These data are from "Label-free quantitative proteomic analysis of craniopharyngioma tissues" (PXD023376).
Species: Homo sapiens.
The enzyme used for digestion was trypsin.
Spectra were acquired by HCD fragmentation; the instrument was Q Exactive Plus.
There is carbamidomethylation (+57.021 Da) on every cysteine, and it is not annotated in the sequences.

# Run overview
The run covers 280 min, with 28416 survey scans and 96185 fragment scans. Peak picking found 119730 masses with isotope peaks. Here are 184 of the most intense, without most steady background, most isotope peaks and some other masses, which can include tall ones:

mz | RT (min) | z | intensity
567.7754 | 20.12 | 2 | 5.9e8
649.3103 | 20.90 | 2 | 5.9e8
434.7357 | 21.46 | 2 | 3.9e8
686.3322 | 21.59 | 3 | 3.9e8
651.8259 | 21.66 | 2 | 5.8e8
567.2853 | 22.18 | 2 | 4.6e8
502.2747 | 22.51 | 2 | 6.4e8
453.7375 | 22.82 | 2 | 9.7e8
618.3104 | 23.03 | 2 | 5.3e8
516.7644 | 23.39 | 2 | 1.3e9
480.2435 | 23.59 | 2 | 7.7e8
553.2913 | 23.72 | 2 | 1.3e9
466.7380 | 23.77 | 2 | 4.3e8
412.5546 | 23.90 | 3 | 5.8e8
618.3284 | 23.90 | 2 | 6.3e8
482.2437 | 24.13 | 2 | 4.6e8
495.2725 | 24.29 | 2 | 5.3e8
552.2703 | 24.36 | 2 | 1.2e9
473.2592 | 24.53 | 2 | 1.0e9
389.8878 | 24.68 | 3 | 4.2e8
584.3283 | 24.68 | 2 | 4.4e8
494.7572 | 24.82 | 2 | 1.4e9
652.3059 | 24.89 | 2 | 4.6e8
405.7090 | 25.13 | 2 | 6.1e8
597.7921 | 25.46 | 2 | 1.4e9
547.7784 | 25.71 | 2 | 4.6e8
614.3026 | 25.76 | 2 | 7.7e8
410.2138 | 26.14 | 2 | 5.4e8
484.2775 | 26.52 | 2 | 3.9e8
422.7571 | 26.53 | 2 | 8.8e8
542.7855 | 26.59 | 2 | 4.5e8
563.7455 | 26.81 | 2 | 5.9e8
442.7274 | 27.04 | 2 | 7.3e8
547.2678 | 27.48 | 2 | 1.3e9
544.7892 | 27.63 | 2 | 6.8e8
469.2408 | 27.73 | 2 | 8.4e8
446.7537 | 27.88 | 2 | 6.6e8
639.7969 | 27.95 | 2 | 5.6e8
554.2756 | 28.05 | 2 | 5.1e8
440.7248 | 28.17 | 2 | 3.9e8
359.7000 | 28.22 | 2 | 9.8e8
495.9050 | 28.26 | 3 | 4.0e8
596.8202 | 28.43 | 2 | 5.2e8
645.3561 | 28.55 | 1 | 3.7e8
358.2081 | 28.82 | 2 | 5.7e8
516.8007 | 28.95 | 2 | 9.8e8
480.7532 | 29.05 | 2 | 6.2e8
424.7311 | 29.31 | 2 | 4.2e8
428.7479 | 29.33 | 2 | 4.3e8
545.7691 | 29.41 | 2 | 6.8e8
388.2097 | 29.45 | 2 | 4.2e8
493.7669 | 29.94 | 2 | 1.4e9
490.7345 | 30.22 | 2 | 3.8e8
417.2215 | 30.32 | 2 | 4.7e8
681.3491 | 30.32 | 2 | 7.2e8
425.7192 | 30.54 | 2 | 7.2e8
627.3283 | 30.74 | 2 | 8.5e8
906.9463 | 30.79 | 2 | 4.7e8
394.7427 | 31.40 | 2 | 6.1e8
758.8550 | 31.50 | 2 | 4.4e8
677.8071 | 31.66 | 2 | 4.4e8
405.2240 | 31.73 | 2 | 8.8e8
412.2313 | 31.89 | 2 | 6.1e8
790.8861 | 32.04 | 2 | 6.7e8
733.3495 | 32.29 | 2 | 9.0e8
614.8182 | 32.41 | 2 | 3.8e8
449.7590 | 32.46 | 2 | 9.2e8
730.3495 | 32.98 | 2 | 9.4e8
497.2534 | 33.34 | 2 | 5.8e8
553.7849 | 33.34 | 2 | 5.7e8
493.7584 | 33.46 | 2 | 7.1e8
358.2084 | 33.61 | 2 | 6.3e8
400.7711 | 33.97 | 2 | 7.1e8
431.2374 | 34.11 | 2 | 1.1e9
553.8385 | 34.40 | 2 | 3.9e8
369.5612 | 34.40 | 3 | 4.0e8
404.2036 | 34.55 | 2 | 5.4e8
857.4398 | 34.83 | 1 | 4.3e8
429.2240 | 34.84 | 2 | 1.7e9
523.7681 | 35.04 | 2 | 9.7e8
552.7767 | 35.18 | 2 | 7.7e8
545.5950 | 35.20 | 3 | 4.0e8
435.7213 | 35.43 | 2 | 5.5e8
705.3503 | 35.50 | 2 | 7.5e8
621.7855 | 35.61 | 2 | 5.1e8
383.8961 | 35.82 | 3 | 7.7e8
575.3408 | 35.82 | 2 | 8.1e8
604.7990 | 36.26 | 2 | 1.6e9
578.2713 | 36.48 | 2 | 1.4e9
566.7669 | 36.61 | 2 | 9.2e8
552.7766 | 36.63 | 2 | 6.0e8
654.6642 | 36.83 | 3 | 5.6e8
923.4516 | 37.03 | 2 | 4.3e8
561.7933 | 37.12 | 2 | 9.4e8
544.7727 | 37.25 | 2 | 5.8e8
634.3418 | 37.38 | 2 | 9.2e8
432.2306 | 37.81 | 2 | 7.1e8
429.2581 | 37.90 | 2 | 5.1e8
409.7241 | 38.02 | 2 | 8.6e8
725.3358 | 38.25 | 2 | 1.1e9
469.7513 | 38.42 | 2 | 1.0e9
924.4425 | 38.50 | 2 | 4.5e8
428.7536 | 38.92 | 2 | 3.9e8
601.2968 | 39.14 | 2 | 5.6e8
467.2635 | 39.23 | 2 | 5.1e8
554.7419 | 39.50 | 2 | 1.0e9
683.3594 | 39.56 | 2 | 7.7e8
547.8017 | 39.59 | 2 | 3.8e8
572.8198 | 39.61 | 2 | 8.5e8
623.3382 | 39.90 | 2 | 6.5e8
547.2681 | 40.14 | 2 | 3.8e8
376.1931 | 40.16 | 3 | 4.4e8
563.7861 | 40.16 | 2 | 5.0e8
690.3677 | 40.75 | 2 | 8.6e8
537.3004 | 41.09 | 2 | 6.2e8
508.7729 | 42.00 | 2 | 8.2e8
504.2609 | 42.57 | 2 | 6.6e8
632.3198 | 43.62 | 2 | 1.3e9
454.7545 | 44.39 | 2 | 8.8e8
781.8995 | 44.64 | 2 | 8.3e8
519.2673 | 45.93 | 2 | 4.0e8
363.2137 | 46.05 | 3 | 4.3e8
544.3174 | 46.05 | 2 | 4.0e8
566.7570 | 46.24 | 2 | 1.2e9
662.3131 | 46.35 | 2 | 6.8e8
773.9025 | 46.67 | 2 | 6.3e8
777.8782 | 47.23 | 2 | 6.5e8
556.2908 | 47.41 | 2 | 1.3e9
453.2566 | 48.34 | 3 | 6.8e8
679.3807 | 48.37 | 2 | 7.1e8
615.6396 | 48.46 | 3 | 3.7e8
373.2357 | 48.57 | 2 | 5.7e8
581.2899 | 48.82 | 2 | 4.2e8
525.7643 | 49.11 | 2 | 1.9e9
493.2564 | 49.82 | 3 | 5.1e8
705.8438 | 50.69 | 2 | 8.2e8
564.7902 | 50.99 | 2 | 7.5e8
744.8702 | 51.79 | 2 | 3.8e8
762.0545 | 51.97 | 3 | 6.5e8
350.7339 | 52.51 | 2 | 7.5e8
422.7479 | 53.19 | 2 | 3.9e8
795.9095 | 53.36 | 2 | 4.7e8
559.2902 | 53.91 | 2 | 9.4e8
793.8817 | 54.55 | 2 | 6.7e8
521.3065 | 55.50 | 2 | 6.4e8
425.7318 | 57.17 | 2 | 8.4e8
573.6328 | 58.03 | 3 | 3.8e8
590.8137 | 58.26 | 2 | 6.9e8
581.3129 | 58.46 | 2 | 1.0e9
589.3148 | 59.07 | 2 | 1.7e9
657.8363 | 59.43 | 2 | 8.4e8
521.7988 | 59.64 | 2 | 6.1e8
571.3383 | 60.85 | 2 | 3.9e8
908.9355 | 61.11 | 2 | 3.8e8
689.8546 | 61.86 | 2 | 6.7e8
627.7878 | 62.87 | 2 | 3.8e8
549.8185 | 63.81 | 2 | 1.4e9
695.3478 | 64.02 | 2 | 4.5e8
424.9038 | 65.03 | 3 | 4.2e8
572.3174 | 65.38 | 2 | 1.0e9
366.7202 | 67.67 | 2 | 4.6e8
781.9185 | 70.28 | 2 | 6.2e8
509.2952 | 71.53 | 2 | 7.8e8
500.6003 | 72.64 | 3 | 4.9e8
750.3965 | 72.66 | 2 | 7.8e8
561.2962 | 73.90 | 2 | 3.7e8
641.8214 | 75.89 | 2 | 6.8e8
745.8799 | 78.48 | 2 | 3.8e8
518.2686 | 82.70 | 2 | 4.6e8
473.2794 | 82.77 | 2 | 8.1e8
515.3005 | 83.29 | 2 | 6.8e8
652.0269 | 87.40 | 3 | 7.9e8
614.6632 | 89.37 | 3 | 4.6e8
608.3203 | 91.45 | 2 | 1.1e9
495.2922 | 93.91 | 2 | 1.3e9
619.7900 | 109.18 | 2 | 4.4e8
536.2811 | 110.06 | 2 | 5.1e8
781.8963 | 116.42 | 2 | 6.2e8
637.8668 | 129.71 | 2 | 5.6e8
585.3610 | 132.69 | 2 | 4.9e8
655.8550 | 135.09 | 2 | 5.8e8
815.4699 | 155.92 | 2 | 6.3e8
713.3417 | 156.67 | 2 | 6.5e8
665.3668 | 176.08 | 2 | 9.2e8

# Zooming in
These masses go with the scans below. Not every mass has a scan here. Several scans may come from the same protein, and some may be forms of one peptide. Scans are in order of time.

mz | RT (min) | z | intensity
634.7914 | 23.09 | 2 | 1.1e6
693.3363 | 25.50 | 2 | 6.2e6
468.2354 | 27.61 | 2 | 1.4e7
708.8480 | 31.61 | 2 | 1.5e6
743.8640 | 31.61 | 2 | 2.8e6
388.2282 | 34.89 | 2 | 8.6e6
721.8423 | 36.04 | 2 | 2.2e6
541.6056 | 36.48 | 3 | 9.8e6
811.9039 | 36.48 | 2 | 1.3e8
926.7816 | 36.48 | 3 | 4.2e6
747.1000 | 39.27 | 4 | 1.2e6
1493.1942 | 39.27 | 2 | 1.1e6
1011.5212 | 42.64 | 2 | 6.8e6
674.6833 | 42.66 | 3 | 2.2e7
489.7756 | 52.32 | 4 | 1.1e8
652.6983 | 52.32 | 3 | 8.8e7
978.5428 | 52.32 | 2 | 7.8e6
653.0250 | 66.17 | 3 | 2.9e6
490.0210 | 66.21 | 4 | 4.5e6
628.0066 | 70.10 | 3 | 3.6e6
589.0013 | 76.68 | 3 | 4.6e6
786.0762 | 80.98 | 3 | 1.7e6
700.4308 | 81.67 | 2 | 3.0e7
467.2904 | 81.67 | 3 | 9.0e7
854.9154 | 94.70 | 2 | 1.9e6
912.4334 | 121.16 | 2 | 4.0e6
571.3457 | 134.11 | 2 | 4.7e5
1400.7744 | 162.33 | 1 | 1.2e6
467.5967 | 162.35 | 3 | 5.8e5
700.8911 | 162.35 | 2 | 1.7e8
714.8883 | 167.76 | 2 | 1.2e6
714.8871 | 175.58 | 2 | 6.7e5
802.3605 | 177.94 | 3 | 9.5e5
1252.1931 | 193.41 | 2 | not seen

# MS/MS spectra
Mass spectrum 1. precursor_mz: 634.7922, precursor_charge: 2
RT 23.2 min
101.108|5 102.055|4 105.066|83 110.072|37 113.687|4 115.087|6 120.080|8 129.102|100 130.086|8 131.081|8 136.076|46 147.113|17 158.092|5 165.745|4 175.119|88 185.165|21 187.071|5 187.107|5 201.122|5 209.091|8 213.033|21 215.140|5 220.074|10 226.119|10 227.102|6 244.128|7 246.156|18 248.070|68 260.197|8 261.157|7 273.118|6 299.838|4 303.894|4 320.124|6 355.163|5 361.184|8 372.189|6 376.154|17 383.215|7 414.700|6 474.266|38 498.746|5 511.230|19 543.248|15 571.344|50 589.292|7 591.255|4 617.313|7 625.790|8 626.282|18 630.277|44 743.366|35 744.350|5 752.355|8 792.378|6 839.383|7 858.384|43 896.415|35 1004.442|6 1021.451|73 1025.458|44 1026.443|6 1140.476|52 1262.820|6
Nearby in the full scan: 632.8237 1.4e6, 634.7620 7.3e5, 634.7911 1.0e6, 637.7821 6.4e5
Annotated peaks: {"175.119": "y1 +R", "361.184": "y3 +GE", "474.266": "y4 +L", "589.292": "y5 +D", "752.355": "y6 +Y", "839.383": "y7 +S", "896.415": "y8 +G", "1025.458": "y9 +E", "1140.476": "y10 +D", "244.128": "b2 +KD", "158.092": "y1-NH3", "226.119": "b2-H2O", "227.102": "b2-NH3", "355.163": "b3-H2O", "101.108": "a1", "625.790": "prec-H2O++", "626.282": "prec-NH3++", "102.055": "imm E", "136.076": "imm Y"}
Assignment: KDEGSYDLGER
Posterior probability: 0.99
From: Syndecan-2 (SDC2, P34741)

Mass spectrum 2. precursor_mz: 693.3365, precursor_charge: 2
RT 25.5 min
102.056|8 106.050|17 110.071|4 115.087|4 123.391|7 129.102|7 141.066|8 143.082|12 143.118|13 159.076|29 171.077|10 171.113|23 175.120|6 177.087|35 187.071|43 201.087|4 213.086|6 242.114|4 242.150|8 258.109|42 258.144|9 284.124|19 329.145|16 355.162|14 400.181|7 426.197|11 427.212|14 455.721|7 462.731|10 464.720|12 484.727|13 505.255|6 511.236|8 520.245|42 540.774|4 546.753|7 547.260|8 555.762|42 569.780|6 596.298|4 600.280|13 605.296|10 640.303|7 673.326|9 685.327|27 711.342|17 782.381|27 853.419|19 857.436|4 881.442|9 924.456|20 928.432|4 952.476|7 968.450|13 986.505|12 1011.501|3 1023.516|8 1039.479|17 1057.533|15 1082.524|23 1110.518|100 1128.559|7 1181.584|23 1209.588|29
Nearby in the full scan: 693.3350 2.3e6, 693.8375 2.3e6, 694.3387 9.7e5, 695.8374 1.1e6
Annotated peaks: {"106.050": "y1 +S", "177.087": "y2 +A", "857.436": "y9", "986.505": "y10 +E", "1057.533": "y11 +A", "1128.559": "y12 +A", "187.071": "b2 +GE", "258.109": "b3 +A", "329.145": "b4 +A", "400.181": "b5 +A", "685.327": "b7 +ER", "782.381": "b8 +P", "968.450": "b10 +GE", "484.727": "b10++", "1039.479": "b11 +A", "520.245": "b11++", "1110.518": "b12 +A", "555.762": "b12++", "1209.588": "b13 +V", "605.296": "b13++", "258.144": "y3-H2O", "1181.584": "y13-H2O", "511.236": "b11-H2O++", "546.753": "b12-H2O++", "596.298": "b13-H2O++", "159.076": "a2", "1082.524": "a12", "115.087": "AA-CO internal", "143.082": "AA internal", "143.118": "AV-CO internal", "171.113": "AV internal", "201.087": "EA internal", "242.150": "AAV internal", "284.124": "PGE internal", "355.162": "PGEA internal", "426.197": "PGEAA internal", "102.056": "imm E", "547.260": "b12-H2O++ isotope"}
Assignment: GEAAAERPGEAAVAS
Posterior probability: 0.99
From: Myristoylated alanine-rich C-kinase substrate (MARCKS, P29966)

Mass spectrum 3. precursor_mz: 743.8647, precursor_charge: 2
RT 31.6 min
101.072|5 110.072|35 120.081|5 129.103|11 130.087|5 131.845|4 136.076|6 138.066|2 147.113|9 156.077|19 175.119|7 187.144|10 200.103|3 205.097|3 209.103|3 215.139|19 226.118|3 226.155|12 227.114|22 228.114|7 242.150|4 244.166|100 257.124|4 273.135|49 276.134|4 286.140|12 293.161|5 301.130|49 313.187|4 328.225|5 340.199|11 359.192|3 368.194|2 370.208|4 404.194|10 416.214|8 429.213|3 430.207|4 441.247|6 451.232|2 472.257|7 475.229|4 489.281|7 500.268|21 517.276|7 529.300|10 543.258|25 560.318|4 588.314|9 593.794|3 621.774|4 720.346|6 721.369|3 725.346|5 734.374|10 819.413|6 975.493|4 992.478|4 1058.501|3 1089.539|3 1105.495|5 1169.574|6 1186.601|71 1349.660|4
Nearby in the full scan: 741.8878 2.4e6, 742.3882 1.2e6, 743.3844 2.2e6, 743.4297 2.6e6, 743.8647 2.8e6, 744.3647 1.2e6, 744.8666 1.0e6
Annotated peaks: {"175.119": "y1 +R", "720.346": "y6", "819.413": "y7 +V", "975.493": "y9 +GV", "1089.539": "y10 +N", "1186.601": "y11 +P", "593.794": "y11++", "1349.660": "y12 +Y", "301.130": "b2 +HY", "451.232": "y8-NH3++", "1169.574": "y11-NH3", "273.135": "a2", "368.194": "PNGV internal", "370.208": "NGVV internal", "110.072": "imm H", "136.076": "imm Y"}
Assignment: HYPNGVVTVNCAR
Posterior probability: 0.99
From: Periostin (POSTN, Q15063)

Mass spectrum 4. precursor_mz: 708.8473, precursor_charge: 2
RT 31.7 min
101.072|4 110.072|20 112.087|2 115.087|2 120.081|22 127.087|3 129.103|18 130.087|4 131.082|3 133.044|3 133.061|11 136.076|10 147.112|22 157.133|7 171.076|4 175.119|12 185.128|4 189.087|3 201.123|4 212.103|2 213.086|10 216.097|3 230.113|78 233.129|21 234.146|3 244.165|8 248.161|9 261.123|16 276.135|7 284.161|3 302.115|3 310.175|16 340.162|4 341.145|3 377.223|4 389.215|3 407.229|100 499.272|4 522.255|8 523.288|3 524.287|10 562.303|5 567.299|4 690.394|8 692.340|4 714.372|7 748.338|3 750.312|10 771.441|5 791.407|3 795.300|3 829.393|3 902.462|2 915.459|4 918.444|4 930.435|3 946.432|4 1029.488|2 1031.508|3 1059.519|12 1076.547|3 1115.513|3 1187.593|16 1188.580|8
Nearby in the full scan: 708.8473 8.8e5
Annotated peaks: {"175.119": "y1 +R", "567.299": "y5", "714.372": "y6 +F", "829.393": "y7 +D", "930.435": "y8 +T", "1115.513": "y10 +GQ", "189.087": "b2 +ST", "171.076": "b2-H2O", "284.161": "b3-H2O", "101.072": "imm Q", "110.072": "imm H", "112.087": "imm R-NH3", "120.081": "imm F"}
Assignment: STLGQTDFPAHSR
Posterior probability: 0.90
From: Chromodomain-helicase-DNA-binding protein 2 (CHD2, O14647)

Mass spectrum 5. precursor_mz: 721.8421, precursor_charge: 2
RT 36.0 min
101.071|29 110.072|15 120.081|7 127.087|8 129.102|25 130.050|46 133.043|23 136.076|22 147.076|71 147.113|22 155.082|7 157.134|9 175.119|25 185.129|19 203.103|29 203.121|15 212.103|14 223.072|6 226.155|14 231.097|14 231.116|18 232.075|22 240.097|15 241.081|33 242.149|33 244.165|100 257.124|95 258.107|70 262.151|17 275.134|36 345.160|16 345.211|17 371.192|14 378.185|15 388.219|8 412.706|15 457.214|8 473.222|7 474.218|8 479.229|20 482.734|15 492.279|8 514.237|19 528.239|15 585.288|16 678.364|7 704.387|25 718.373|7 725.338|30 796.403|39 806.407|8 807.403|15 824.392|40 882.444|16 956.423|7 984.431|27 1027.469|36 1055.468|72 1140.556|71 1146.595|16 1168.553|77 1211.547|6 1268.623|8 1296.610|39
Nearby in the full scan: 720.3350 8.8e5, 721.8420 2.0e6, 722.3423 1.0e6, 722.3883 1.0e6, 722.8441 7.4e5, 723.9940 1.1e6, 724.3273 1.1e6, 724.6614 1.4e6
Annotated peaks: {"147.076": "y1 +Q", "275.134": "y2 +Q", "388.219": "y3 +L", "457.214": "b4", "514.237": "b5 +G", "725.338": "b7 +PN", "824.392": "b8 +V", "412.706": "b8++", "984.431": "b9 +C", "1055.468": "b10 +A", "528.239": "b10++", "1168.553": "b11 +L", "1296.610": "b12 +Q", "130.050": "y1-NH3", "257.124": "y2-H2O", "258.107": "y2-NH3", "371.192": "y3-NH3", "1211.547": "y11-H2O", "796.403": "a8", "1027.469": "a10", "1140.556": "a11", "1268.623": "a12", "345.160": "CAL internal", "101.071": "imm Q", "133.043": "imm C(cam)"}
Assignment: GRDQGPNVCALQQ
Posterior probability: 0.99
From: Periostin (POSTN, Q15063)

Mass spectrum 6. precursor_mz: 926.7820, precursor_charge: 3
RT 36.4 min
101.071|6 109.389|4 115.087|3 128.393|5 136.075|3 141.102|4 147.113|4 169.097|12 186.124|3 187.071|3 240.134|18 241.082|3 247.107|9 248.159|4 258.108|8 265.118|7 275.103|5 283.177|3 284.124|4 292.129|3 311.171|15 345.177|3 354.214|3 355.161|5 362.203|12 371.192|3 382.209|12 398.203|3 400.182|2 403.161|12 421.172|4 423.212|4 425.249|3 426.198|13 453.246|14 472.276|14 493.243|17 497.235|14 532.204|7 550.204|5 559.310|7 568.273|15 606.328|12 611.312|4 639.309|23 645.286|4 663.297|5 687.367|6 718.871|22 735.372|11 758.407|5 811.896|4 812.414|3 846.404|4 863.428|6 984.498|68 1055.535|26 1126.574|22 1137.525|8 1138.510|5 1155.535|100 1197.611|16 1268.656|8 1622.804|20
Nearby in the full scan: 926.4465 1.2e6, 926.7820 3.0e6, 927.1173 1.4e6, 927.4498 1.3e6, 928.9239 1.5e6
Annotated peaks: {"147.113": "y1 +K", "472.276": "y4 +PVE", "559.310": "y5 +S", "687.367": "y7 +GA", "758.407": "y8 +A", "984.498": "y10 +PE", "1055.535": "y11 +A", "1126.574": "y12 +A", "1197.611": "y13 +A", "1268.656": "y14 +A", "718.871": "y16++ +PA", "1622.804": "y18 +GE", "811.896": "y18++", "371.192": "y8-NH3++", "663.297": "b16-NH3++", "115.087": "a2", "240.134": "PAA internal", "258.108": "EAG internal", "284.124": "GEP internal", "311.171": "PAAA internal", "355.161": "GEPA internal", "382.209": "PAAAA internal", "426.198": "PEAGA internal", "453.246": "PAAAAA internal"}
Assignment: AAGSGAASPSAAEKGEPAAAAAPEAGASPVEK
Posterior probability: 0.90
From: Myristoylated alanine-rich C-kinase substrate (MARCKS, P29966)

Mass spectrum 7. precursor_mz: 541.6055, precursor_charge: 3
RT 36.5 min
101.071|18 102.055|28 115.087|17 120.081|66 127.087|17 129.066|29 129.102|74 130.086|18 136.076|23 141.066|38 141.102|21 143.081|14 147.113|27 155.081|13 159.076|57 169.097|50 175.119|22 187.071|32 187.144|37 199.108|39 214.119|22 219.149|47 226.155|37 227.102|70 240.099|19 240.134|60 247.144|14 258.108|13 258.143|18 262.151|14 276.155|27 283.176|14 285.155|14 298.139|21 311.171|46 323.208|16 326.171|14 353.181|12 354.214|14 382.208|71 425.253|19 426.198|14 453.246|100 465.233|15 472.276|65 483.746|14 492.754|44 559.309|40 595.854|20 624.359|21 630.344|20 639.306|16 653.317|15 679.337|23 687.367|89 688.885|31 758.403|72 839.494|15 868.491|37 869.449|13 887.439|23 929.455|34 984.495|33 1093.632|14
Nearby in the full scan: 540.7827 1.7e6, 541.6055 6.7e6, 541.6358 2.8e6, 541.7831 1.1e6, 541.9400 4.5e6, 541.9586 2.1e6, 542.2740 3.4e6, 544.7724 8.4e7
Compared with scan 6, this peptide measures about 1155.53 Da lighter. Shared peaks include that scan's y1, y4, y5, y7, y8 and y10.
Annotated peaks: {"147.113": "y1 +K", "276.155": "y2 +E", "472.276": "y4 +PV", "559.309": "y5 +S", "630.344": "y6 +A", "687.367": "y7 +G", "758.403": "y8 +A", "887.439": "y9 +E", "984.495": "y10 +P", "492.754": "y10++", "187.071": "b2 +GE", "426.198": "b5 +PAA", "639.306": "b8 +AAA", "129.102": "y1-H2O", "130.086": "y1-NH3", "258.143": "y2-H2O", "483.746": "y10-H2O++", "159.076": "a2", "214.119": "AAA internal", "240.099": "EAG-H2O internal", "240.134": "PAA internal", "258.108": "EAG internal", "285.155": "AAAA internal", "298.139": "EPA internal", "311.171": "PAAA internal", "326.171": "PVE internal", "382.208": "PAAAA internal", "453.246": "PAAAAA internal", "102.055": "imm E"}
Assignment: GEPAAAAAPEAGASPVEK
Posterior probability: 0.99
From: Myristoylated alanine-rich C-kinase substrate (MARCKS, P29966)

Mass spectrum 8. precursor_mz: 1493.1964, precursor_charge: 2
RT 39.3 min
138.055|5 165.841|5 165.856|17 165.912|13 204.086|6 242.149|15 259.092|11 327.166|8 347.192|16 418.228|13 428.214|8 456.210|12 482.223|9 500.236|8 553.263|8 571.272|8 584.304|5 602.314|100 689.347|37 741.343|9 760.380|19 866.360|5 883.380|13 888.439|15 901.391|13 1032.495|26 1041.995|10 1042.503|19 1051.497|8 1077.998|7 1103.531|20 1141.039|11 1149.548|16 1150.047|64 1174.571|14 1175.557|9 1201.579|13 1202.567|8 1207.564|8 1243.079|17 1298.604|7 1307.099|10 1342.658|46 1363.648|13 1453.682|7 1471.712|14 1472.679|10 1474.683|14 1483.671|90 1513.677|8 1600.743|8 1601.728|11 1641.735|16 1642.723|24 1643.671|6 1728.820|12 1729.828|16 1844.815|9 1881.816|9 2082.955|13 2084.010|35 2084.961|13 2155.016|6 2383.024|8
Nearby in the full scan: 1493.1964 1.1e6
Annotated peaks: {"347.192": "y3 +AEK", "418.228": "y4 +A", "602.314": "y6 +PS", "689.347": "y7 +S", "760.380": "y8 +A", "888.439": "y10 +GA", "1032.495": "y12 +GS", "1103.531": "y13 +A", "1174.571": "y14 +A", "1342.658": "y16 +PA", "1471.712": "y17 +E", "1600.743": "y18 +E", "1728.820": "y19 +K", "1041.995": "y23++", "1149.548": "y26++ +GSA", "259.092": "b2 +EE", "500.236": "b4 +LQ", "571.272": "b5 +A", "901.391": "b9", "1641.735": "b16", "584.304": "y6-H2O", "1453.682": "y17-H2O", "1141.039": "y26-NH3++", "482.223": "b4-H2O", "553.263": "b5-H2O", "883.380": "b9-H2O", "1483.671": "prec-NH3++", "242.149": "LQ internal", "327.166": "SAPA internal", "428.214": "LQAN(+0.98) internal", "456.210": "PSAAE internal", "1042.503": "y23++ isotope", "1150.047": "y26++ isotope", "1729.828": "y19 isotope"}
Assignment: EELQAN(+0.98)GSAPAADKEEPAAAGSGAASPSAAEK with an M+2 precursor
Posterior probability: 0.90
From: Myristoylated alanine-rich C-kinase substrate (MARCKS, P29966)

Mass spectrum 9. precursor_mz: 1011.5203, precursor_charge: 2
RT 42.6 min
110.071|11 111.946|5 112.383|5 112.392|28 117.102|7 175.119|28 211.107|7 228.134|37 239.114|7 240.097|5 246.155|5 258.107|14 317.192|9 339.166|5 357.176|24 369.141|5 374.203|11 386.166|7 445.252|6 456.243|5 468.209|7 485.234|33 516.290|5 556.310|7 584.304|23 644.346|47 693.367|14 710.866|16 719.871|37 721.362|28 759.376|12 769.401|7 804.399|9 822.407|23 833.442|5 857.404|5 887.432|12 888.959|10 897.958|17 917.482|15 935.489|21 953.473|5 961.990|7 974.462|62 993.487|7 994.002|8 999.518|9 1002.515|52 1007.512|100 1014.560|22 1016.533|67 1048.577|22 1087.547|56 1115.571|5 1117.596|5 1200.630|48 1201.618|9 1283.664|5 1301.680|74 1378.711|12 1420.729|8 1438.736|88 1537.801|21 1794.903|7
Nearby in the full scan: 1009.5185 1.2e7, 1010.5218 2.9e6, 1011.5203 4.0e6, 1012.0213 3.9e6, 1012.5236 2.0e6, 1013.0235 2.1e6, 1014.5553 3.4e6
Annotated peaks: {"175.119": "y1 +R", "246.155": "y2 +A", "317.192": "y3 +A", "445.252": "y4 +Q", "516.290": "y5 +A", "644.346": "y6 +Q", "759.376": "y7 +D", "887.432": "y8 +Q", "974.462": "y9 +S", "1087.547": "y10 +L", "1200.630": "y11 +L", "1301.680": "y12 +T", "1438.736": "y13 +H", "719.871": "y13++", "1537.801": "y14 +V", "769.401": "y14++", "833.442": "y15++ +Q", "1794.903": "y16 +E", "897.958": "y16++", "961.990": "y17++ +Q", "228.134": "b2 +VQ", "357.176": "b3 +E", "485.234": "b4 +Q", "584.304": "b5 +V", "721.362": "b6 +H", "822.407": "b7 +T", "935.489": "b8 +L", "1048.577": "b9 +L", "1283.664": "y12-H2O", "1420.729": "y13-H2O", "710.866": "y13-H2O++", "953.473": "y17-NH3++", "211.107": "b2-NH3", "339.166": "b3-H2O", "468.209": "b4-NH3", "804.399": "b7-H2O", "917.482": "b8-H2O", "1117.596": "b10-H2O", "556.310": "a5", "693.367": "a6", "1002.515": "prec-H2O++", "239.114": "HT internal", "240.097": "QE-H2O internal", "258.107": "QE internal", "386.166": "QEQ internal", "110.071": "imm H"}
Assignment: VQEQVHTLLSQDQAQAAR
Posterior probability: 0.99
From: Cytoskeleton-associated protein 4 (CKAP4, Q07065)

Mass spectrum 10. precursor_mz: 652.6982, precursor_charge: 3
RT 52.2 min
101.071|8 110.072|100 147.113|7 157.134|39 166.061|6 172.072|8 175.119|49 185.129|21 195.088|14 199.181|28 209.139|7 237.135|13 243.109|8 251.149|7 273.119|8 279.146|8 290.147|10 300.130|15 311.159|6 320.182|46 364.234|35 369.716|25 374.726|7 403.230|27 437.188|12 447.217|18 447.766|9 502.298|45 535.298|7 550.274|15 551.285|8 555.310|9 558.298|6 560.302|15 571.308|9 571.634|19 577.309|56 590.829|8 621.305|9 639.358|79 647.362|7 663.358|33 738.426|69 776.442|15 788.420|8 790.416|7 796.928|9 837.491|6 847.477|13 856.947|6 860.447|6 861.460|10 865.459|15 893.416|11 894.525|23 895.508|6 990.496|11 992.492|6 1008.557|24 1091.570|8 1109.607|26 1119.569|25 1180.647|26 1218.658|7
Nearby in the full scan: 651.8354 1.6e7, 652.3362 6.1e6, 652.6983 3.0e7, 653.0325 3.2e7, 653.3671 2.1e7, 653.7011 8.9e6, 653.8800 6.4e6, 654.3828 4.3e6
Annotated peaks: {"175.119": "y1 +R", "290.147": "y2 +D", "403.230": "y3 +I", "502.298": "y4 +V", "639.358": "y5 +H", "320.182": "y5++", "738.426": "y6 +V", "369.716": "y6++", "837.491": "y7 +V", "894.525": "y8 +G", "447.766": "y8++", "1008.557": "y9 +N", "1109.607": "y10 +T", "555.310": "y10++", "1180.647": "y11 +A", "590.829": "y11++", "647.362": "y12++ +I", "796.928": "y15++ +GNQ", "865.459": "y16++ +H", "577.309": "y16+++", "364.234": "b3 +IIH", "535.298": "b5 +GN", "663.358": "b6 +Q", "776.442": "b7 +I", "847.477": "b8 +A", "560.302": "b11++ +TNG", "1218.658": "b12 +V", "273.119": "y2-NH3", "788.420": "y15-NH3++", "856.947": "y16-NH3++", "199.181": "a2", "157.134": "IA-CO internal", "172.072": "GN internal", "185.129": "IA internal", "195.088": "HG internal", "209.139": "VH-CO internal", "237.135": "VH internal", "243.109": "NQ internal", "251.149": "IH internal", "300.130": "GNQ internal", "437.188": "HGNQ internal", "101.071": "imm Q", "110.072": "imm H"}
Assignment: IIHGNQIATNGVVHVIDR
Posterior probability: 0.99
From: Periostin (POSTN, Q15063)

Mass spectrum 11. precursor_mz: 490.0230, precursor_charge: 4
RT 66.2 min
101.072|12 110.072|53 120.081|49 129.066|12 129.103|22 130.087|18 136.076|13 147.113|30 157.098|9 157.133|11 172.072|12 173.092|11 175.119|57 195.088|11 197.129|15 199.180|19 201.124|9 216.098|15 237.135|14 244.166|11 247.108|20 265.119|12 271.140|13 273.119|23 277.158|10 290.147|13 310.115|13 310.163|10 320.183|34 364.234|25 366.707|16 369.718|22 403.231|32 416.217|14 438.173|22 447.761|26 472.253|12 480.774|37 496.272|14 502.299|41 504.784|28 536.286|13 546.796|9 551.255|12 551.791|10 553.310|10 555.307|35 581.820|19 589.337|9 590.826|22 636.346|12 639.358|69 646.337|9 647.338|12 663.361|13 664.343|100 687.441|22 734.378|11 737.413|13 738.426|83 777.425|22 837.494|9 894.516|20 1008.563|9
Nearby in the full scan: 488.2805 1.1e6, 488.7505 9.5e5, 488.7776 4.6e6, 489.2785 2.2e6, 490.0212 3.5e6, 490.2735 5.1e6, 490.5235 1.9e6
Compared with scan 10, the neutral mass is about 0.99 Da heavier. Recurring here: that scan's y6, y6++, y7, y8, y8++, y9, y10++ and y11++. Moved by the same mass: scan 10's b5 to 536.286, b6 to 664.343, b7 to 777.425.
Annotated peaks: {"175.119": "y1 +R", "290.147": "y2 +D", "403.231": "y3 +I", "502.299": "y4 +V", "639.358": "y5 +H", "320.183": "y5++", "738.426": "y6 +V", "369.718": "y6++", "837.494": "y7 +V", "894.516": "y8 +G", "447.761": "y8++", "1008.563": "y9 +N", "504.784": "y9++", "555.307": "y10++ +T", "590.826": "y11++ +A", "364.234": "b3 +IIH", "536.286": "b5 +GN(+0.98)", "664.343": "b6 +Q", "777.425": "b7 +I", "273.119": "y2-NH3", "496.272": "y9-NH3++", "546.796": "y10-NH3++", "581.820": "y11-H2O++", "646.337": "b6-H2O", "551.791": "b11-H2O++", "199.180": "a2", "636.346": "a6", "129.103": "GV-CO internal", "157.098": "GV internal", "172.072": "NG internal", "173.092": "AT internal", "195.088": "HG internal", "216.098": "TN internal", "237.135": "VH internal", "271.140": "NGV internal", "310.115": "HGN(+0.98) internal", "438.173": "HGN(+0.98)Q internal", "101.072": "imm Q", "110.072": "imm H"}
Assignment: IIHGN(+0.98)QIATNGVVHVIDR
Posterior probability: 0.95
From: Periostin (POSTN, Q15063)

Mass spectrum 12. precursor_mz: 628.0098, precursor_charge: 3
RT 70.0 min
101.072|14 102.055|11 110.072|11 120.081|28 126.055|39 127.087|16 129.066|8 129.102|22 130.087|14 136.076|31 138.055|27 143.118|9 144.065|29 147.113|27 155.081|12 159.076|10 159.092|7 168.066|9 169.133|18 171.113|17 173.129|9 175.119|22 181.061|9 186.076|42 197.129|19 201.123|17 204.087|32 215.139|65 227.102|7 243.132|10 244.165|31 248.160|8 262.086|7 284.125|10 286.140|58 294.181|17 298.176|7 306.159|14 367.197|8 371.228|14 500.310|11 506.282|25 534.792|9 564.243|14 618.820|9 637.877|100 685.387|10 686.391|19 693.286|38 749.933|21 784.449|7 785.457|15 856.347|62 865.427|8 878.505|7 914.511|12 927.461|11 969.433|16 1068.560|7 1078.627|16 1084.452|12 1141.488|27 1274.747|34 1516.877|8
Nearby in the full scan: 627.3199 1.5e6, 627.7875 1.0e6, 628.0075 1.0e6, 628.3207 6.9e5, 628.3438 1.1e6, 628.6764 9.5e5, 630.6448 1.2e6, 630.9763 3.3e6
Annotated peaks: {"147.113": "y1 +K", "248.160": "y2 +T", "878.505": "y7", "1078.627": "y9 +TV", "1274.747": "y11 +PV", "637.877": "y11++", "243.132": "b2 +EI", "129.102": "y1-H2O", "130.087": "y1-NH3", "102.055": "a1", "215.139": "a2", "138.055": "ox HexNAc fragment", "144.065": "ox HexNAc fragment", "168.066": "ox HexNAc-2H2O", "186.076": "ox HexNAc-H2O", "204.087": "ox HexNAc", "1516.877": "Y0", "298.176": "PVT internal", "136.076": "imm Y"}
Assignment: EIPVTVYRPTLTK plus O-linked sugar of composition HexNAc1Hex1 (+365.132 Da), site not determined
Posterior probability: 0.90
From: a variant or close relative of Periostin (POSTN, Q15063)

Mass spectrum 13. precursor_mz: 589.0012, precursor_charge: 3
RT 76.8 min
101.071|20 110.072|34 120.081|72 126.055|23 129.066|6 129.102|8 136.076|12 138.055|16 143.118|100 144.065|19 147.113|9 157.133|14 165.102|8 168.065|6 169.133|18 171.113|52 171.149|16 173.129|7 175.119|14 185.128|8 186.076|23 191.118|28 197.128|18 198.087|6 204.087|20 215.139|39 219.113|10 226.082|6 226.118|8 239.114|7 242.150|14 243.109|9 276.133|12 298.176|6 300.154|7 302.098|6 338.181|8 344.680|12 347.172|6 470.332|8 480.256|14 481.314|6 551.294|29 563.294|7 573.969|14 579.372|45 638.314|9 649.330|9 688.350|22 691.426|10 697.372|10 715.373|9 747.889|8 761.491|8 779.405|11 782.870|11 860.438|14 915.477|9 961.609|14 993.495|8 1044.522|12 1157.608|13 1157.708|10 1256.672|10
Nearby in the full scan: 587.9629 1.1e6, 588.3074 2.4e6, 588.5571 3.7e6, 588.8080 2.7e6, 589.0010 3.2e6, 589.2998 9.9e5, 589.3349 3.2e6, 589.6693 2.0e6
Annotated peaks: no ion series assigned
Assignment: none found

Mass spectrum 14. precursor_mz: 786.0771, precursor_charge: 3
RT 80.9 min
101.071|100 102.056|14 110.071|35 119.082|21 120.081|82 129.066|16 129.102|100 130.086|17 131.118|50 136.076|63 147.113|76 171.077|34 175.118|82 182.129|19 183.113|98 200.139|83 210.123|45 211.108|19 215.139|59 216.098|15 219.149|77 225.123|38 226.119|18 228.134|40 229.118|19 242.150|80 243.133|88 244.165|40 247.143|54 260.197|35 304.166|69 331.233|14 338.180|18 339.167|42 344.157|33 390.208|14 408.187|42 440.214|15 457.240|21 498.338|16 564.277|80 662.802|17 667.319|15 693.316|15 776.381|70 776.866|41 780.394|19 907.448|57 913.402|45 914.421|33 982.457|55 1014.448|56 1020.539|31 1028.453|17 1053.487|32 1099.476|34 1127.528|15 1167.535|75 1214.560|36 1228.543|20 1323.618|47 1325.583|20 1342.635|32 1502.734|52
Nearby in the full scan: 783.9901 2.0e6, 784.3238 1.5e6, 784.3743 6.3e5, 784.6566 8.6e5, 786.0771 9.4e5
Annotated peaks: {"175.118": "y1 +R", "304.166": "y2 +E", "564.277": "y4 +PY", "693.316": "y5 +E", "907.448": "y7 +TL", "1020.539": "y8 +L", "1502.734": "y12", "242.150": "b2 +LQ", "225.123": "b2-NH3", "780.394": "prec-NH3+++", "101.071": "imm Q", "102.056": "imm E", "136.076": "imm Y"}
Assignment: LQQENLKPQEQLTLEPYER
Posterior probability: 0.90
From: RNA 2'-O-methyltransferase FBLL1 (FBLL1, A6NHQ2)

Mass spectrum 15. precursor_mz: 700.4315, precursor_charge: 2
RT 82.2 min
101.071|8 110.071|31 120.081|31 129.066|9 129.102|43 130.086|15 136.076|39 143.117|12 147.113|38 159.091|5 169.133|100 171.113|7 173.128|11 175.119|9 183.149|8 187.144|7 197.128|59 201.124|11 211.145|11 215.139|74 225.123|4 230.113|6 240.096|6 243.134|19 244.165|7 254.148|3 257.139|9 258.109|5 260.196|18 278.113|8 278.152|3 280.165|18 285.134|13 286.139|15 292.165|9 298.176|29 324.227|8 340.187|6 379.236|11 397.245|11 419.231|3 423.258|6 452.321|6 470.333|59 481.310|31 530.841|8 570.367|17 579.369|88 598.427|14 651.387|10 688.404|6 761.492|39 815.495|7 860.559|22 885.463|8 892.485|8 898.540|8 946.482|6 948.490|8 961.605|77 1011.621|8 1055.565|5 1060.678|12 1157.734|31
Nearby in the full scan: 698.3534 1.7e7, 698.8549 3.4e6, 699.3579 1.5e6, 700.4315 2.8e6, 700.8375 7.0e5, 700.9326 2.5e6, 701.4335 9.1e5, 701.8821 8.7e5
Annotated peaks: {"147.113": "y1 +K", "260.196": "y2 +I", "470.333": "y4 +PI", "598.427": "y5 +K", "761.492": "y6 +Y", "860.559": "y7 +V", "961.605": "y8 +T", "481.310": "y8++", "1060.678": "y9 +V", "530.841": "y9++", "1157.734": "y10 +P", "579.369": "y10++", "243.134": "b2 +EI", "340.187": "b3 +P", "129.102": "y1-H2O", "130.086": "y1-NH3", "452.321": "y4-H2O", "570.367": "y10-H2O++", "225.123": "b2-H2O", "215.139": "a2", "169.133": "PV-CO internal", "173.128": "VT-CO internal", "183.149": "IP-CO internal", "197.128": "PV internal", "201.124": "VT internal", "211.145": "IP internal", "280.165": "PVT-H2O internal", "292.165": "YK internal", "298.176": "PVT internal", "324.227": "PII internal", "397.245": "PVTV internal", "688.404": "PVTVYK internal", "136.076": "imm Y"}
Assignment: EIPVTVYKPIIK
Posterior probability: 0.99
From: a variant or close relative of Periostin (POSTN, Q15063)

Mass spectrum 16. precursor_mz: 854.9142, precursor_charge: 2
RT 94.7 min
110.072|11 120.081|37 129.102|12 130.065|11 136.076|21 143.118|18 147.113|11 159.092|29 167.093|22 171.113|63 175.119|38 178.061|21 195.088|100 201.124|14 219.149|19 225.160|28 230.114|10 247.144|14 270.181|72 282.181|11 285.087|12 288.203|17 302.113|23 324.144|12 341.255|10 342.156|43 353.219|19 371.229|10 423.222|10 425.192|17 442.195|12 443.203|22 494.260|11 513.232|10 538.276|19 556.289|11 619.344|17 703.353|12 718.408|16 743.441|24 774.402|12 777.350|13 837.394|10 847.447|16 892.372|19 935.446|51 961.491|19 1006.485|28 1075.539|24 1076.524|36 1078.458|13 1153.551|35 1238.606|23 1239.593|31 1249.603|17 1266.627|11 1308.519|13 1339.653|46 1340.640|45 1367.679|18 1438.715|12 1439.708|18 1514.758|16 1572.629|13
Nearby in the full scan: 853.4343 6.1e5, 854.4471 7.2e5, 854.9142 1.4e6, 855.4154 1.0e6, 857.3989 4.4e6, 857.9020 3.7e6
Annotated peaks: {"147.113": "y1 +K", "423.222": "y3 +FE", "494.260": "y4 +A", "935.446": "y8", "1006.485": "y9 +A", "1153.551": "y10 +F", "1266.627": "y11 +L", "1367.679": "y12 +T", "1514.758": "y13 +F", "195.088": "b2 +GH", "342.156": "b3 +F", "443.203": "b4 +T", "556.289": "b5 +L", "703.353": "b6 +F", "774.402": "b7 +A", "129.102": "y1-H2O", "1249.603": "y11-NH3", "324.144": "b3-H2O", "425.192": "b4-H2O", "538.276": "b5-H2O", "167.093": "a2", "442.195": "PTNE internal", "513.232": "PTNEA internal", "110.072": "imm H", "120.081": "imm F"}
Assignment: GHFTLFAPTNEAFEK
Posterior probability: 0.99
From: Periostin (POSTN, Q15063)

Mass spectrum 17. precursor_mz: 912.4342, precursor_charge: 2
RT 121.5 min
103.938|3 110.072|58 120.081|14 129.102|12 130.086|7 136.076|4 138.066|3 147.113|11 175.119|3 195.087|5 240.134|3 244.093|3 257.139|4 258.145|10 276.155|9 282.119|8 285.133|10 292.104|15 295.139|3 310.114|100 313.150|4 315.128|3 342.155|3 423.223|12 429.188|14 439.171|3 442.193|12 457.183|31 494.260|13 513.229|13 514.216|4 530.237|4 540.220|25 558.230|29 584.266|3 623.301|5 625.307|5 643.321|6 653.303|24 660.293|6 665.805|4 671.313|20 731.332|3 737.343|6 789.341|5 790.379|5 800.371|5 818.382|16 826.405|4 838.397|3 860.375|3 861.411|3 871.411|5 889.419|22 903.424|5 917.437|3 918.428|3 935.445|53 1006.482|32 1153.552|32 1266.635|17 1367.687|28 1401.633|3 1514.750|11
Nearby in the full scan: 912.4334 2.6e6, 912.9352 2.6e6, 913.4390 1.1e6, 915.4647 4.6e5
Relative to scan 16, this peptide measures about 115.04 Da heavier. Recurring here: that scan's y3, y4, y8, y9, y10, y11, y12 and y13. Moved by the same mass: scan 16's b4 to 558.230 (b5 here), b5 to 671.313 (b6 here), b6 to 818.382 (b7 here).
Annotated peaks: {"147.113": "y1 +K", "276.155": "y2 +E", "423.223": "y3 +F", "494.260": "y4 +A", "623.301": "y5 +E", "737.343": "y6 +N", "838.397": "y7 +T", "935.445": "y8 +P", "1006.482": "y9 +A", "1153.552": "y10 +F", "1266.635": "y11 +L", "1367.687": "y12 +T", "1514.750": "y13 +F", "826.405": "y14++ +H", "310.114": "b3 +DGH", "457.183": "b4 +F", "558.230": "b5 +T", "671.313": "b6 +L", "818.382": "b7 +F", "889.419": "b8 +A", "665.805": "b12++", "1401.633": "b13 +A", "129.102": "y1-H2O", "130.086": "y1-NH3", "258.145": "y2-H2O", "917.437": "y8-H2O", "625.307": "y11-NH3++", "292.104": "b3-H2O", "439.171": "b4-H2O", "540.220": "b5-H2O", "653.303": "b6-H2O", "800.371": "b7-H2O", "871.411": "b8-H2O", "282.119": "a3", "429.188": "a4", "530.237": "a5", "643.321": "a6", "903.424": "prec-H2O++", "195.087": "GH internal", "244.093": "NE internal", "257.139": "HF-CO internal", "285.133": "HF internal", "295.139": "PTN-H2O internal", "313.150": "PTN internal", "315.128": "NEA internal", "342.155": "GHF internal", "442.193": "PTNE internal", "513.229": "PTNEA internal", "660.293": "PTNEAF internal", "110.072": "imm H", "120.081": "imm F"}
Assignment: DGHFTLFAPTNEAFEK
Posterior probability: 0.99
From: Periostin (POSTN, Q15063)

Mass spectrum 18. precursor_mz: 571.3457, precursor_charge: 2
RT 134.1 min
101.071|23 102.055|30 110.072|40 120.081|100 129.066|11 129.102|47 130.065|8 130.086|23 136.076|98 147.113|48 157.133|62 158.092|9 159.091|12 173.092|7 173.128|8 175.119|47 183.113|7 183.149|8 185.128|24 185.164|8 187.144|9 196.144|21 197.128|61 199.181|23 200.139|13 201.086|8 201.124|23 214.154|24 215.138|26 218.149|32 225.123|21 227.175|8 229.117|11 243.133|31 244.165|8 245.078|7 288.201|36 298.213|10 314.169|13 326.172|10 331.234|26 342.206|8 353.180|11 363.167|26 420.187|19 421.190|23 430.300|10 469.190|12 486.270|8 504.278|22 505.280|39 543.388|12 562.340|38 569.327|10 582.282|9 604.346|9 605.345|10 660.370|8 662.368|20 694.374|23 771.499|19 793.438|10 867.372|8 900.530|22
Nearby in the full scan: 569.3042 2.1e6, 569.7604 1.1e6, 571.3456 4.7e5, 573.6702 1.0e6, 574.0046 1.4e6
Annotated peaks: {"147.113": "y1 +K", "218.149": "y2 +A", "331.234": "y3 +L", "430.300": "y4 +V", "543.388": "y5 +L", "771.499": "y7 +DI", "900.530": "y8 +E", "129.102": "y1-H2O", "130.086": "y1-NH3", "200.139": "y2-H2O", "201.124": "y2-NH3", "225.123": "b2-NH3", "353.180": "b3-H2O", "469.190": "b4-NH3", "582.282": "b5-NH3", "694.374": "b6-H2O", "793.438": "b7-H2O", "101.071": "a1", "214.154": "a2", "562.340": "prec-H2O++", "102.055": "imm E"}
Assignment: QLEDILVLAK
Posterior probability: 0.99
From: Microtubule-actin cross-linking factor 1, isoforms 1/2/3/4/5 (MACF1, Q9UPN3)

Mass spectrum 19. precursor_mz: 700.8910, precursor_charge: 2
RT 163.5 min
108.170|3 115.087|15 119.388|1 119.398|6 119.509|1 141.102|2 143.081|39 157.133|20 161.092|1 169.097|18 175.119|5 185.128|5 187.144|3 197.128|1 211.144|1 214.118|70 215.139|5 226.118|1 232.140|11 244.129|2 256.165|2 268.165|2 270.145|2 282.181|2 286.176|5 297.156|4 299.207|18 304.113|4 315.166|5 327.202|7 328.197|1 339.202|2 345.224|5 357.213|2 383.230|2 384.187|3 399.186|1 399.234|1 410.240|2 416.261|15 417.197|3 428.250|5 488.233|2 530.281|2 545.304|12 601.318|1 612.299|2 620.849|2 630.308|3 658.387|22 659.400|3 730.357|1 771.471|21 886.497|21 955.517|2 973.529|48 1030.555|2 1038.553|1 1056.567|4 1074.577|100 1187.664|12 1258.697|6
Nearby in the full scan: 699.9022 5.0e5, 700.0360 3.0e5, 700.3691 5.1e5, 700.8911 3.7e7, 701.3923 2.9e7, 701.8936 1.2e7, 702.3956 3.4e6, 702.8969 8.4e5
Annotated peaks: {"175.119": "y1 +R", "232.140": "y2 +G", "345.224": "y3 +L", "416.261": "y4 +A", "545.304": "y5 +E", "658.387": "y6 +L", "771.471": "y7 +I", "886.497": "y8 +D", "973.529": "y9 +S", "1074.577": "y10 +T", "1187.664": "y11 +I", "1258.697": "y12 +A", "143.081": "b2 +AA", "214.118": "b3 +A", "327.202": "b4 +I", "428.250": "b5 +T", "630.308": "b7 +SD", "328.197": "y3-NH3", "399.234": "y4-NH3", "955.517": "y9-H2O", "620.849": "y12-H2O++", "410.240": "b5-H2O", "612.299": "b7-H2O", "1038.553": "b11-H2O", "115.087": "a2", "299.207": "a4", "157.133": "AI-CO internal", "185.128": "AI internal", "187.144": "IT-CO internal", "197.128": "IT-H2O internal", "215.139": "IT internal", "256.165": "AAI internal", "268.165": "AIT-H2O internal", "286.176": "AIT internal", "304.113": "TSD internal", "357.213": "AAIT internal", "417.197": "ITSD internal"}
Assignment: AAAITSDILEALGR
Posterior probability: 0.99
From: Periostin (POSTN, Q15063)

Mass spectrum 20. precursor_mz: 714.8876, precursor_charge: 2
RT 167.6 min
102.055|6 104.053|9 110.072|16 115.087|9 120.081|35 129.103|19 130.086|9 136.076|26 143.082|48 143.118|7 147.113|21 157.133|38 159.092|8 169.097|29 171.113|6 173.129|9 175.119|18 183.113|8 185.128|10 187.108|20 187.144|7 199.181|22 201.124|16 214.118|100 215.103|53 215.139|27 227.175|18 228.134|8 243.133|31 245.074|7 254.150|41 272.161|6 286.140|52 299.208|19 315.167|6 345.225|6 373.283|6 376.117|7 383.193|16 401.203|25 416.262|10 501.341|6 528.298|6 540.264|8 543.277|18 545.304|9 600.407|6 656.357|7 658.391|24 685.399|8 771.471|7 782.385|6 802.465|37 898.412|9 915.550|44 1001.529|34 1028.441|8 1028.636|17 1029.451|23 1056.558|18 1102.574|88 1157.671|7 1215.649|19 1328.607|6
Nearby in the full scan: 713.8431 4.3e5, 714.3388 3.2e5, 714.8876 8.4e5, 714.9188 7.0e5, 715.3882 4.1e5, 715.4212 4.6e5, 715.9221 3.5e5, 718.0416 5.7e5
Compared with scan 19, this peptide measures about 27.99 Da heavier. The peaks in common include that scan's b2, b3, y1, y3, y4, y5, y6 and y7. Shifted by that mass: scan 19's y9 to 1001.529, y10 to 1102.574, y11 to 1215.649.
Annotated peaks: {"175.119": "y1 +R", "345.225": "y3 +LG", "416.262": "y4 +A", "545.304": "y5 +E", "658.391": "y6 +L", "771.471": "y7 +I", "1001.529": "y9 +S(+27.99)D", "1102.574": "y10 +T", "1215.649": "y11 +I", "143.082": "b2 +AA", "214.118": "b3 +A", "543.277": "b6 +ITS(+27.99)", "115.087": "a2", "401.203": "AITS(+27.99) internal", "102.055": "imm E"}
Assignment: AAAITS(+27.99)DILEALGR
Posterior probability: 0.90
From: Periostin (POSTN, Q15063)

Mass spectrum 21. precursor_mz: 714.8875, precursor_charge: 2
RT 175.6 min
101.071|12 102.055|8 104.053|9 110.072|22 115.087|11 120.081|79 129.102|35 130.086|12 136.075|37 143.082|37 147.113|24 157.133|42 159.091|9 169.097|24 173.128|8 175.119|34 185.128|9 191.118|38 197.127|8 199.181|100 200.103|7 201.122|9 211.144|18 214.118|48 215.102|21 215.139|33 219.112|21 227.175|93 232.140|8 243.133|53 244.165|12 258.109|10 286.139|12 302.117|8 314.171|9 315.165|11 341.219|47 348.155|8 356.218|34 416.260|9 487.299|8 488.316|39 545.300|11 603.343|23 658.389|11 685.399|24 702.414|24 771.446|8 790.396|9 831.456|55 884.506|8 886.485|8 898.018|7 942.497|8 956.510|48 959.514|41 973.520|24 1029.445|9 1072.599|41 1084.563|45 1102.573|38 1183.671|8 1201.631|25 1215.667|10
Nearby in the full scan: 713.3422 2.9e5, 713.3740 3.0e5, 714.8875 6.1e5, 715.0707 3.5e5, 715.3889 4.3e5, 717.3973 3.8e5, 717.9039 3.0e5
The same precursor as scan 20, but 8 min later. A modification may sit on another residue here, which would move the fragments between the two sites. Recurring here: scan 20's b2, b3, y1, y4, y5, y6, y10 and y11.
Annotated peaks: {"175.119": "y1 +R", "232.140": "y2 +G", "416.260": "y4 +AL", "545.300": "y5 +E", "658.389": "y6 +L", "973.520": "y9 +SDI", "1102.573": "y10 +T(+27.99)", "1215.667": "y11 +I", "143.082": "b2 +AA", "214.118": "b3 +A", "1084.563": "b11", "956.510": "y9-NH3", "115.087": "a2", "314.171": "AIT(+27.99) internal", "356.218": "ILE internal", "102.055": "imm E"}
Assignment: AAAIT(+27.99)SDILEALGR
Posterior probability: 0.85
Alternative assignments: AAAITS(+27.99)DILEALGR, probability 0.05
These differ only in where the modification sits.
From: Periostin (POSTN, Q15063)

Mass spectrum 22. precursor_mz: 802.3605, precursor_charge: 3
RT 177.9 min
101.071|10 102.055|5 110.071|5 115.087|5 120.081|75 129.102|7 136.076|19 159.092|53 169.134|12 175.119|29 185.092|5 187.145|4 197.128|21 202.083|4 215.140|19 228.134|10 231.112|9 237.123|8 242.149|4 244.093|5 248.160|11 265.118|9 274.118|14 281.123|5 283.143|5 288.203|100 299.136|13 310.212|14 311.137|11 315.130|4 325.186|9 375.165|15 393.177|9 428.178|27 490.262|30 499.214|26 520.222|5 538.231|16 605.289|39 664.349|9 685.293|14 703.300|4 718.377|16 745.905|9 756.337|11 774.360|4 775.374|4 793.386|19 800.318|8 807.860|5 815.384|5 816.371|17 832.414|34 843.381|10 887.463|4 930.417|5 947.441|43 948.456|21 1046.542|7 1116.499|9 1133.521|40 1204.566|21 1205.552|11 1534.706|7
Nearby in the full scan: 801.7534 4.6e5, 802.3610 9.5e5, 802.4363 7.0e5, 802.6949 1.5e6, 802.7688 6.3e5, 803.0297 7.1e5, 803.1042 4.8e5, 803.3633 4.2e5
Annotated peaks: {"175.119": "y1 +R", "288.203": "y2 +I", "490.262": "y4 +SD", "605.289": "y5 +D", "718.377": "y6 +L", "832.414": "y7 +N", "947.441": "y8 +D", "1133.521": "y9 +W", "1204.566": "y10 +A", "816.371": "y14++", "393.177": "b4", "703.300": "b6 +YF", "237.123": "y4-NH3++", "815.384": "y7-NH3", "930.417": "y8-NH3", "1116.499": "y9-NH3", "807.860": "y14-NH3++", "843.381": "y15-NH3++", "274.118": "b3-H2O", "375.165": "b4-H2O", "538.231": "b5-H2O", "685.293": "b6-H2O", "756.337": "b7-H2O", "185.092": "PS internal", "202.083": "SN internal", "228.134": "NL internal", "244.093": "NE internal", "265.118": "TY internal", "281.123": "PSN-H2O internal", "283.143": "YF-CO internal", "299.136": "PSN internal", "311.137": "YF internal", "315.130": "NEA internal", "428.178": "PSNE internal", "499.214": "PSNEA internal", "102.055": "imm E", "120.081": "imm F", "136.076": "imm Y", "159.092": "imm W"}
Assignment: GSFTYFAPSNEAWDNLDSDIR
Posterior probability: 0.99
From: Periostin (POSTN, Q15063)

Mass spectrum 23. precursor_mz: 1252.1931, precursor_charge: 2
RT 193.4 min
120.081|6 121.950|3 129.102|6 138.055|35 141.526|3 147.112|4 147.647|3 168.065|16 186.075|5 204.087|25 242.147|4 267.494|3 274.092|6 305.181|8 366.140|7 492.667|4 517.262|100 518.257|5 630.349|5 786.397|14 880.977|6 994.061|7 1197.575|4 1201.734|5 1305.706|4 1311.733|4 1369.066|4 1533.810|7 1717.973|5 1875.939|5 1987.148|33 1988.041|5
Annotated peaks: {"147.112": "y1 +K", "305.181": "y3 +SA", "517.262": "y5 +PD", "630.349": "y6 +I", "1311.733": "y12", "1717.973": "y16", "786.397": "b7", "1305.706": "b12", "1533.810": "b14 +ID", "880.977": "b16++ +QV", "1987.148": "b18 +LI", "994.061": "b18++", "129.102": "y1-H2O"}
Assignment: KDIVTNN(+0.98)GVIHLIDQVLIPDSAK
Posterior probability: 0.85
From: Periostin (POSTN, Q15063)

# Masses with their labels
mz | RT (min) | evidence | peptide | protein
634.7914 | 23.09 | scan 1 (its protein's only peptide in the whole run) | KDEGSYDLGER | SDC2 (rests on one peptide)
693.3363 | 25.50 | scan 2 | GEAAAERPGEAAVAS | MARCKS
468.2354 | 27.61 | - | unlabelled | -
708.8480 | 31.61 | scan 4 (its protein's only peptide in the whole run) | STLGQTDFPAHSR | CHD2 (rests on one peptide)
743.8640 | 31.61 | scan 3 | HYPNGVVTVNCAR | POSTN
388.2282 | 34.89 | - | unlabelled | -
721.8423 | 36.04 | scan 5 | GRDQGPNVCALQQ | POSTN
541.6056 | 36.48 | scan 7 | GEPAAAAAPEAGASPVEK | MARCKS
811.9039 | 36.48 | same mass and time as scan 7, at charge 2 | GEPAAAAAPEAGASPVEK | MARCKS
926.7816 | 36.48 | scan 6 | AAGSGAASPSAAEKGEPAAAAAPEAGASPVEK | MARCKS
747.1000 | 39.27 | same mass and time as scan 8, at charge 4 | EELQAN(+0.98)GSAPAADKEEPAAAGSGAASPSAAEK with an M+2 precursor | MARCKS
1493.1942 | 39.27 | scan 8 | EELQAN(+0.98)GSAPAADKEEPAAAGSGAASPSAAEK with an M+2 precursor | MARCKS
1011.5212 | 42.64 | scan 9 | VQEQVHTLLSQDQAQAAR | CKAP4
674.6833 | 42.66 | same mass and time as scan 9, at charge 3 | VQEQVHTLLSQDQAQAAR | CKAP4
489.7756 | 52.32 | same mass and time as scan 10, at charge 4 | IIHGNQIATNGVVHVIDR | POSTN
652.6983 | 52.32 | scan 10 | IIHGNQIATNGVVHVIDR | POSTN
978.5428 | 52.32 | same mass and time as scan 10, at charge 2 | IIHGNQIATNGVVHVIDR | POSTN
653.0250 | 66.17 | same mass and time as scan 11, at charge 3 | IIHGN(+0.98)QIATNGVVHVIDR | POSTN
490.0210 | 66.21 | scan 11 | IIHGN(+0.98)QIATNGVVHVIDR | POSTN
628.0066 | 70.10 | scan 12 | EIPVTVYRPTLTK, carrying O-linked sugar of composition HexNAc1Hex1 (+365.132 Da) at an undetermined site | a variant or close relative of POSTN
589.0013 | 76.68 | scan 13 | unlabelled | -
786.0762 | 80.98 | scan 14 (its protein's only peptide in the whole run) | LQQENLKPQEQLTLEPYER | FBLL1 (rests on one peptide)
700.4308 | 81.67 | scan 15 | EIPVTVYKPIIK | a variant or close relative of POSTN
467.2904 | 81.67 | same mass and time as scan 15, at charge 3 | EIPVTVYKPIIK | a variant or close relative of POSTN
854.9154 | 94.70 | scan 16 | GHFTLFAPTNEAFEK | POSTN
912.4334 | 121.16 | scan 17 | DGHFTLFAPTNEAFEK | POSTN
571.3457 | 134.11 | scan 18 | QLEDILVLAK | MACF1
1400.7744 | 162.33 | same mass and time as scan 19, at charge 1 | AAAITSDILEALGR | POSTN
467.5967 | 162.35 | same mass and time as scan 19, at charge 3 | AAAITSDILEALGR | POSTN
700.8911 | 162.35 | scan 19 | AAAITSDILEALGR | POSTN
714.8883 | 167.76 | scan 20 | AAAITS(+27.99)DILEALGR | POSTN
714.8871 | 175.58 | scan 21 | AAAIT(+27.99)SDILEALGR (site uncertain) | POSTN
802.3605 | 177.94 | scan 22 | GSFTYFAPSNEAWDNLDSDIR | POSTN
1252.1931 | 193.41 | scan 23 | KDIVTNN(+0.98)GVIHLIDQVLIPDSAK | POSTN

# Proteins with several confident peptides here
- Scans 2, 6, 7 and 8: 4 peptides of Myristoylated alanine-rich C-kinase substrate (MARCKS, P29966). These scans cover residues 12-26 and 56-105 of its 332 residues.
- Scans 3, 5, 10, 11, 12, 15, 16, 17, 19, 20, 21, 22 and 23: 10 peptides of Periostin (POSTN, Q15063) or of its close relatives.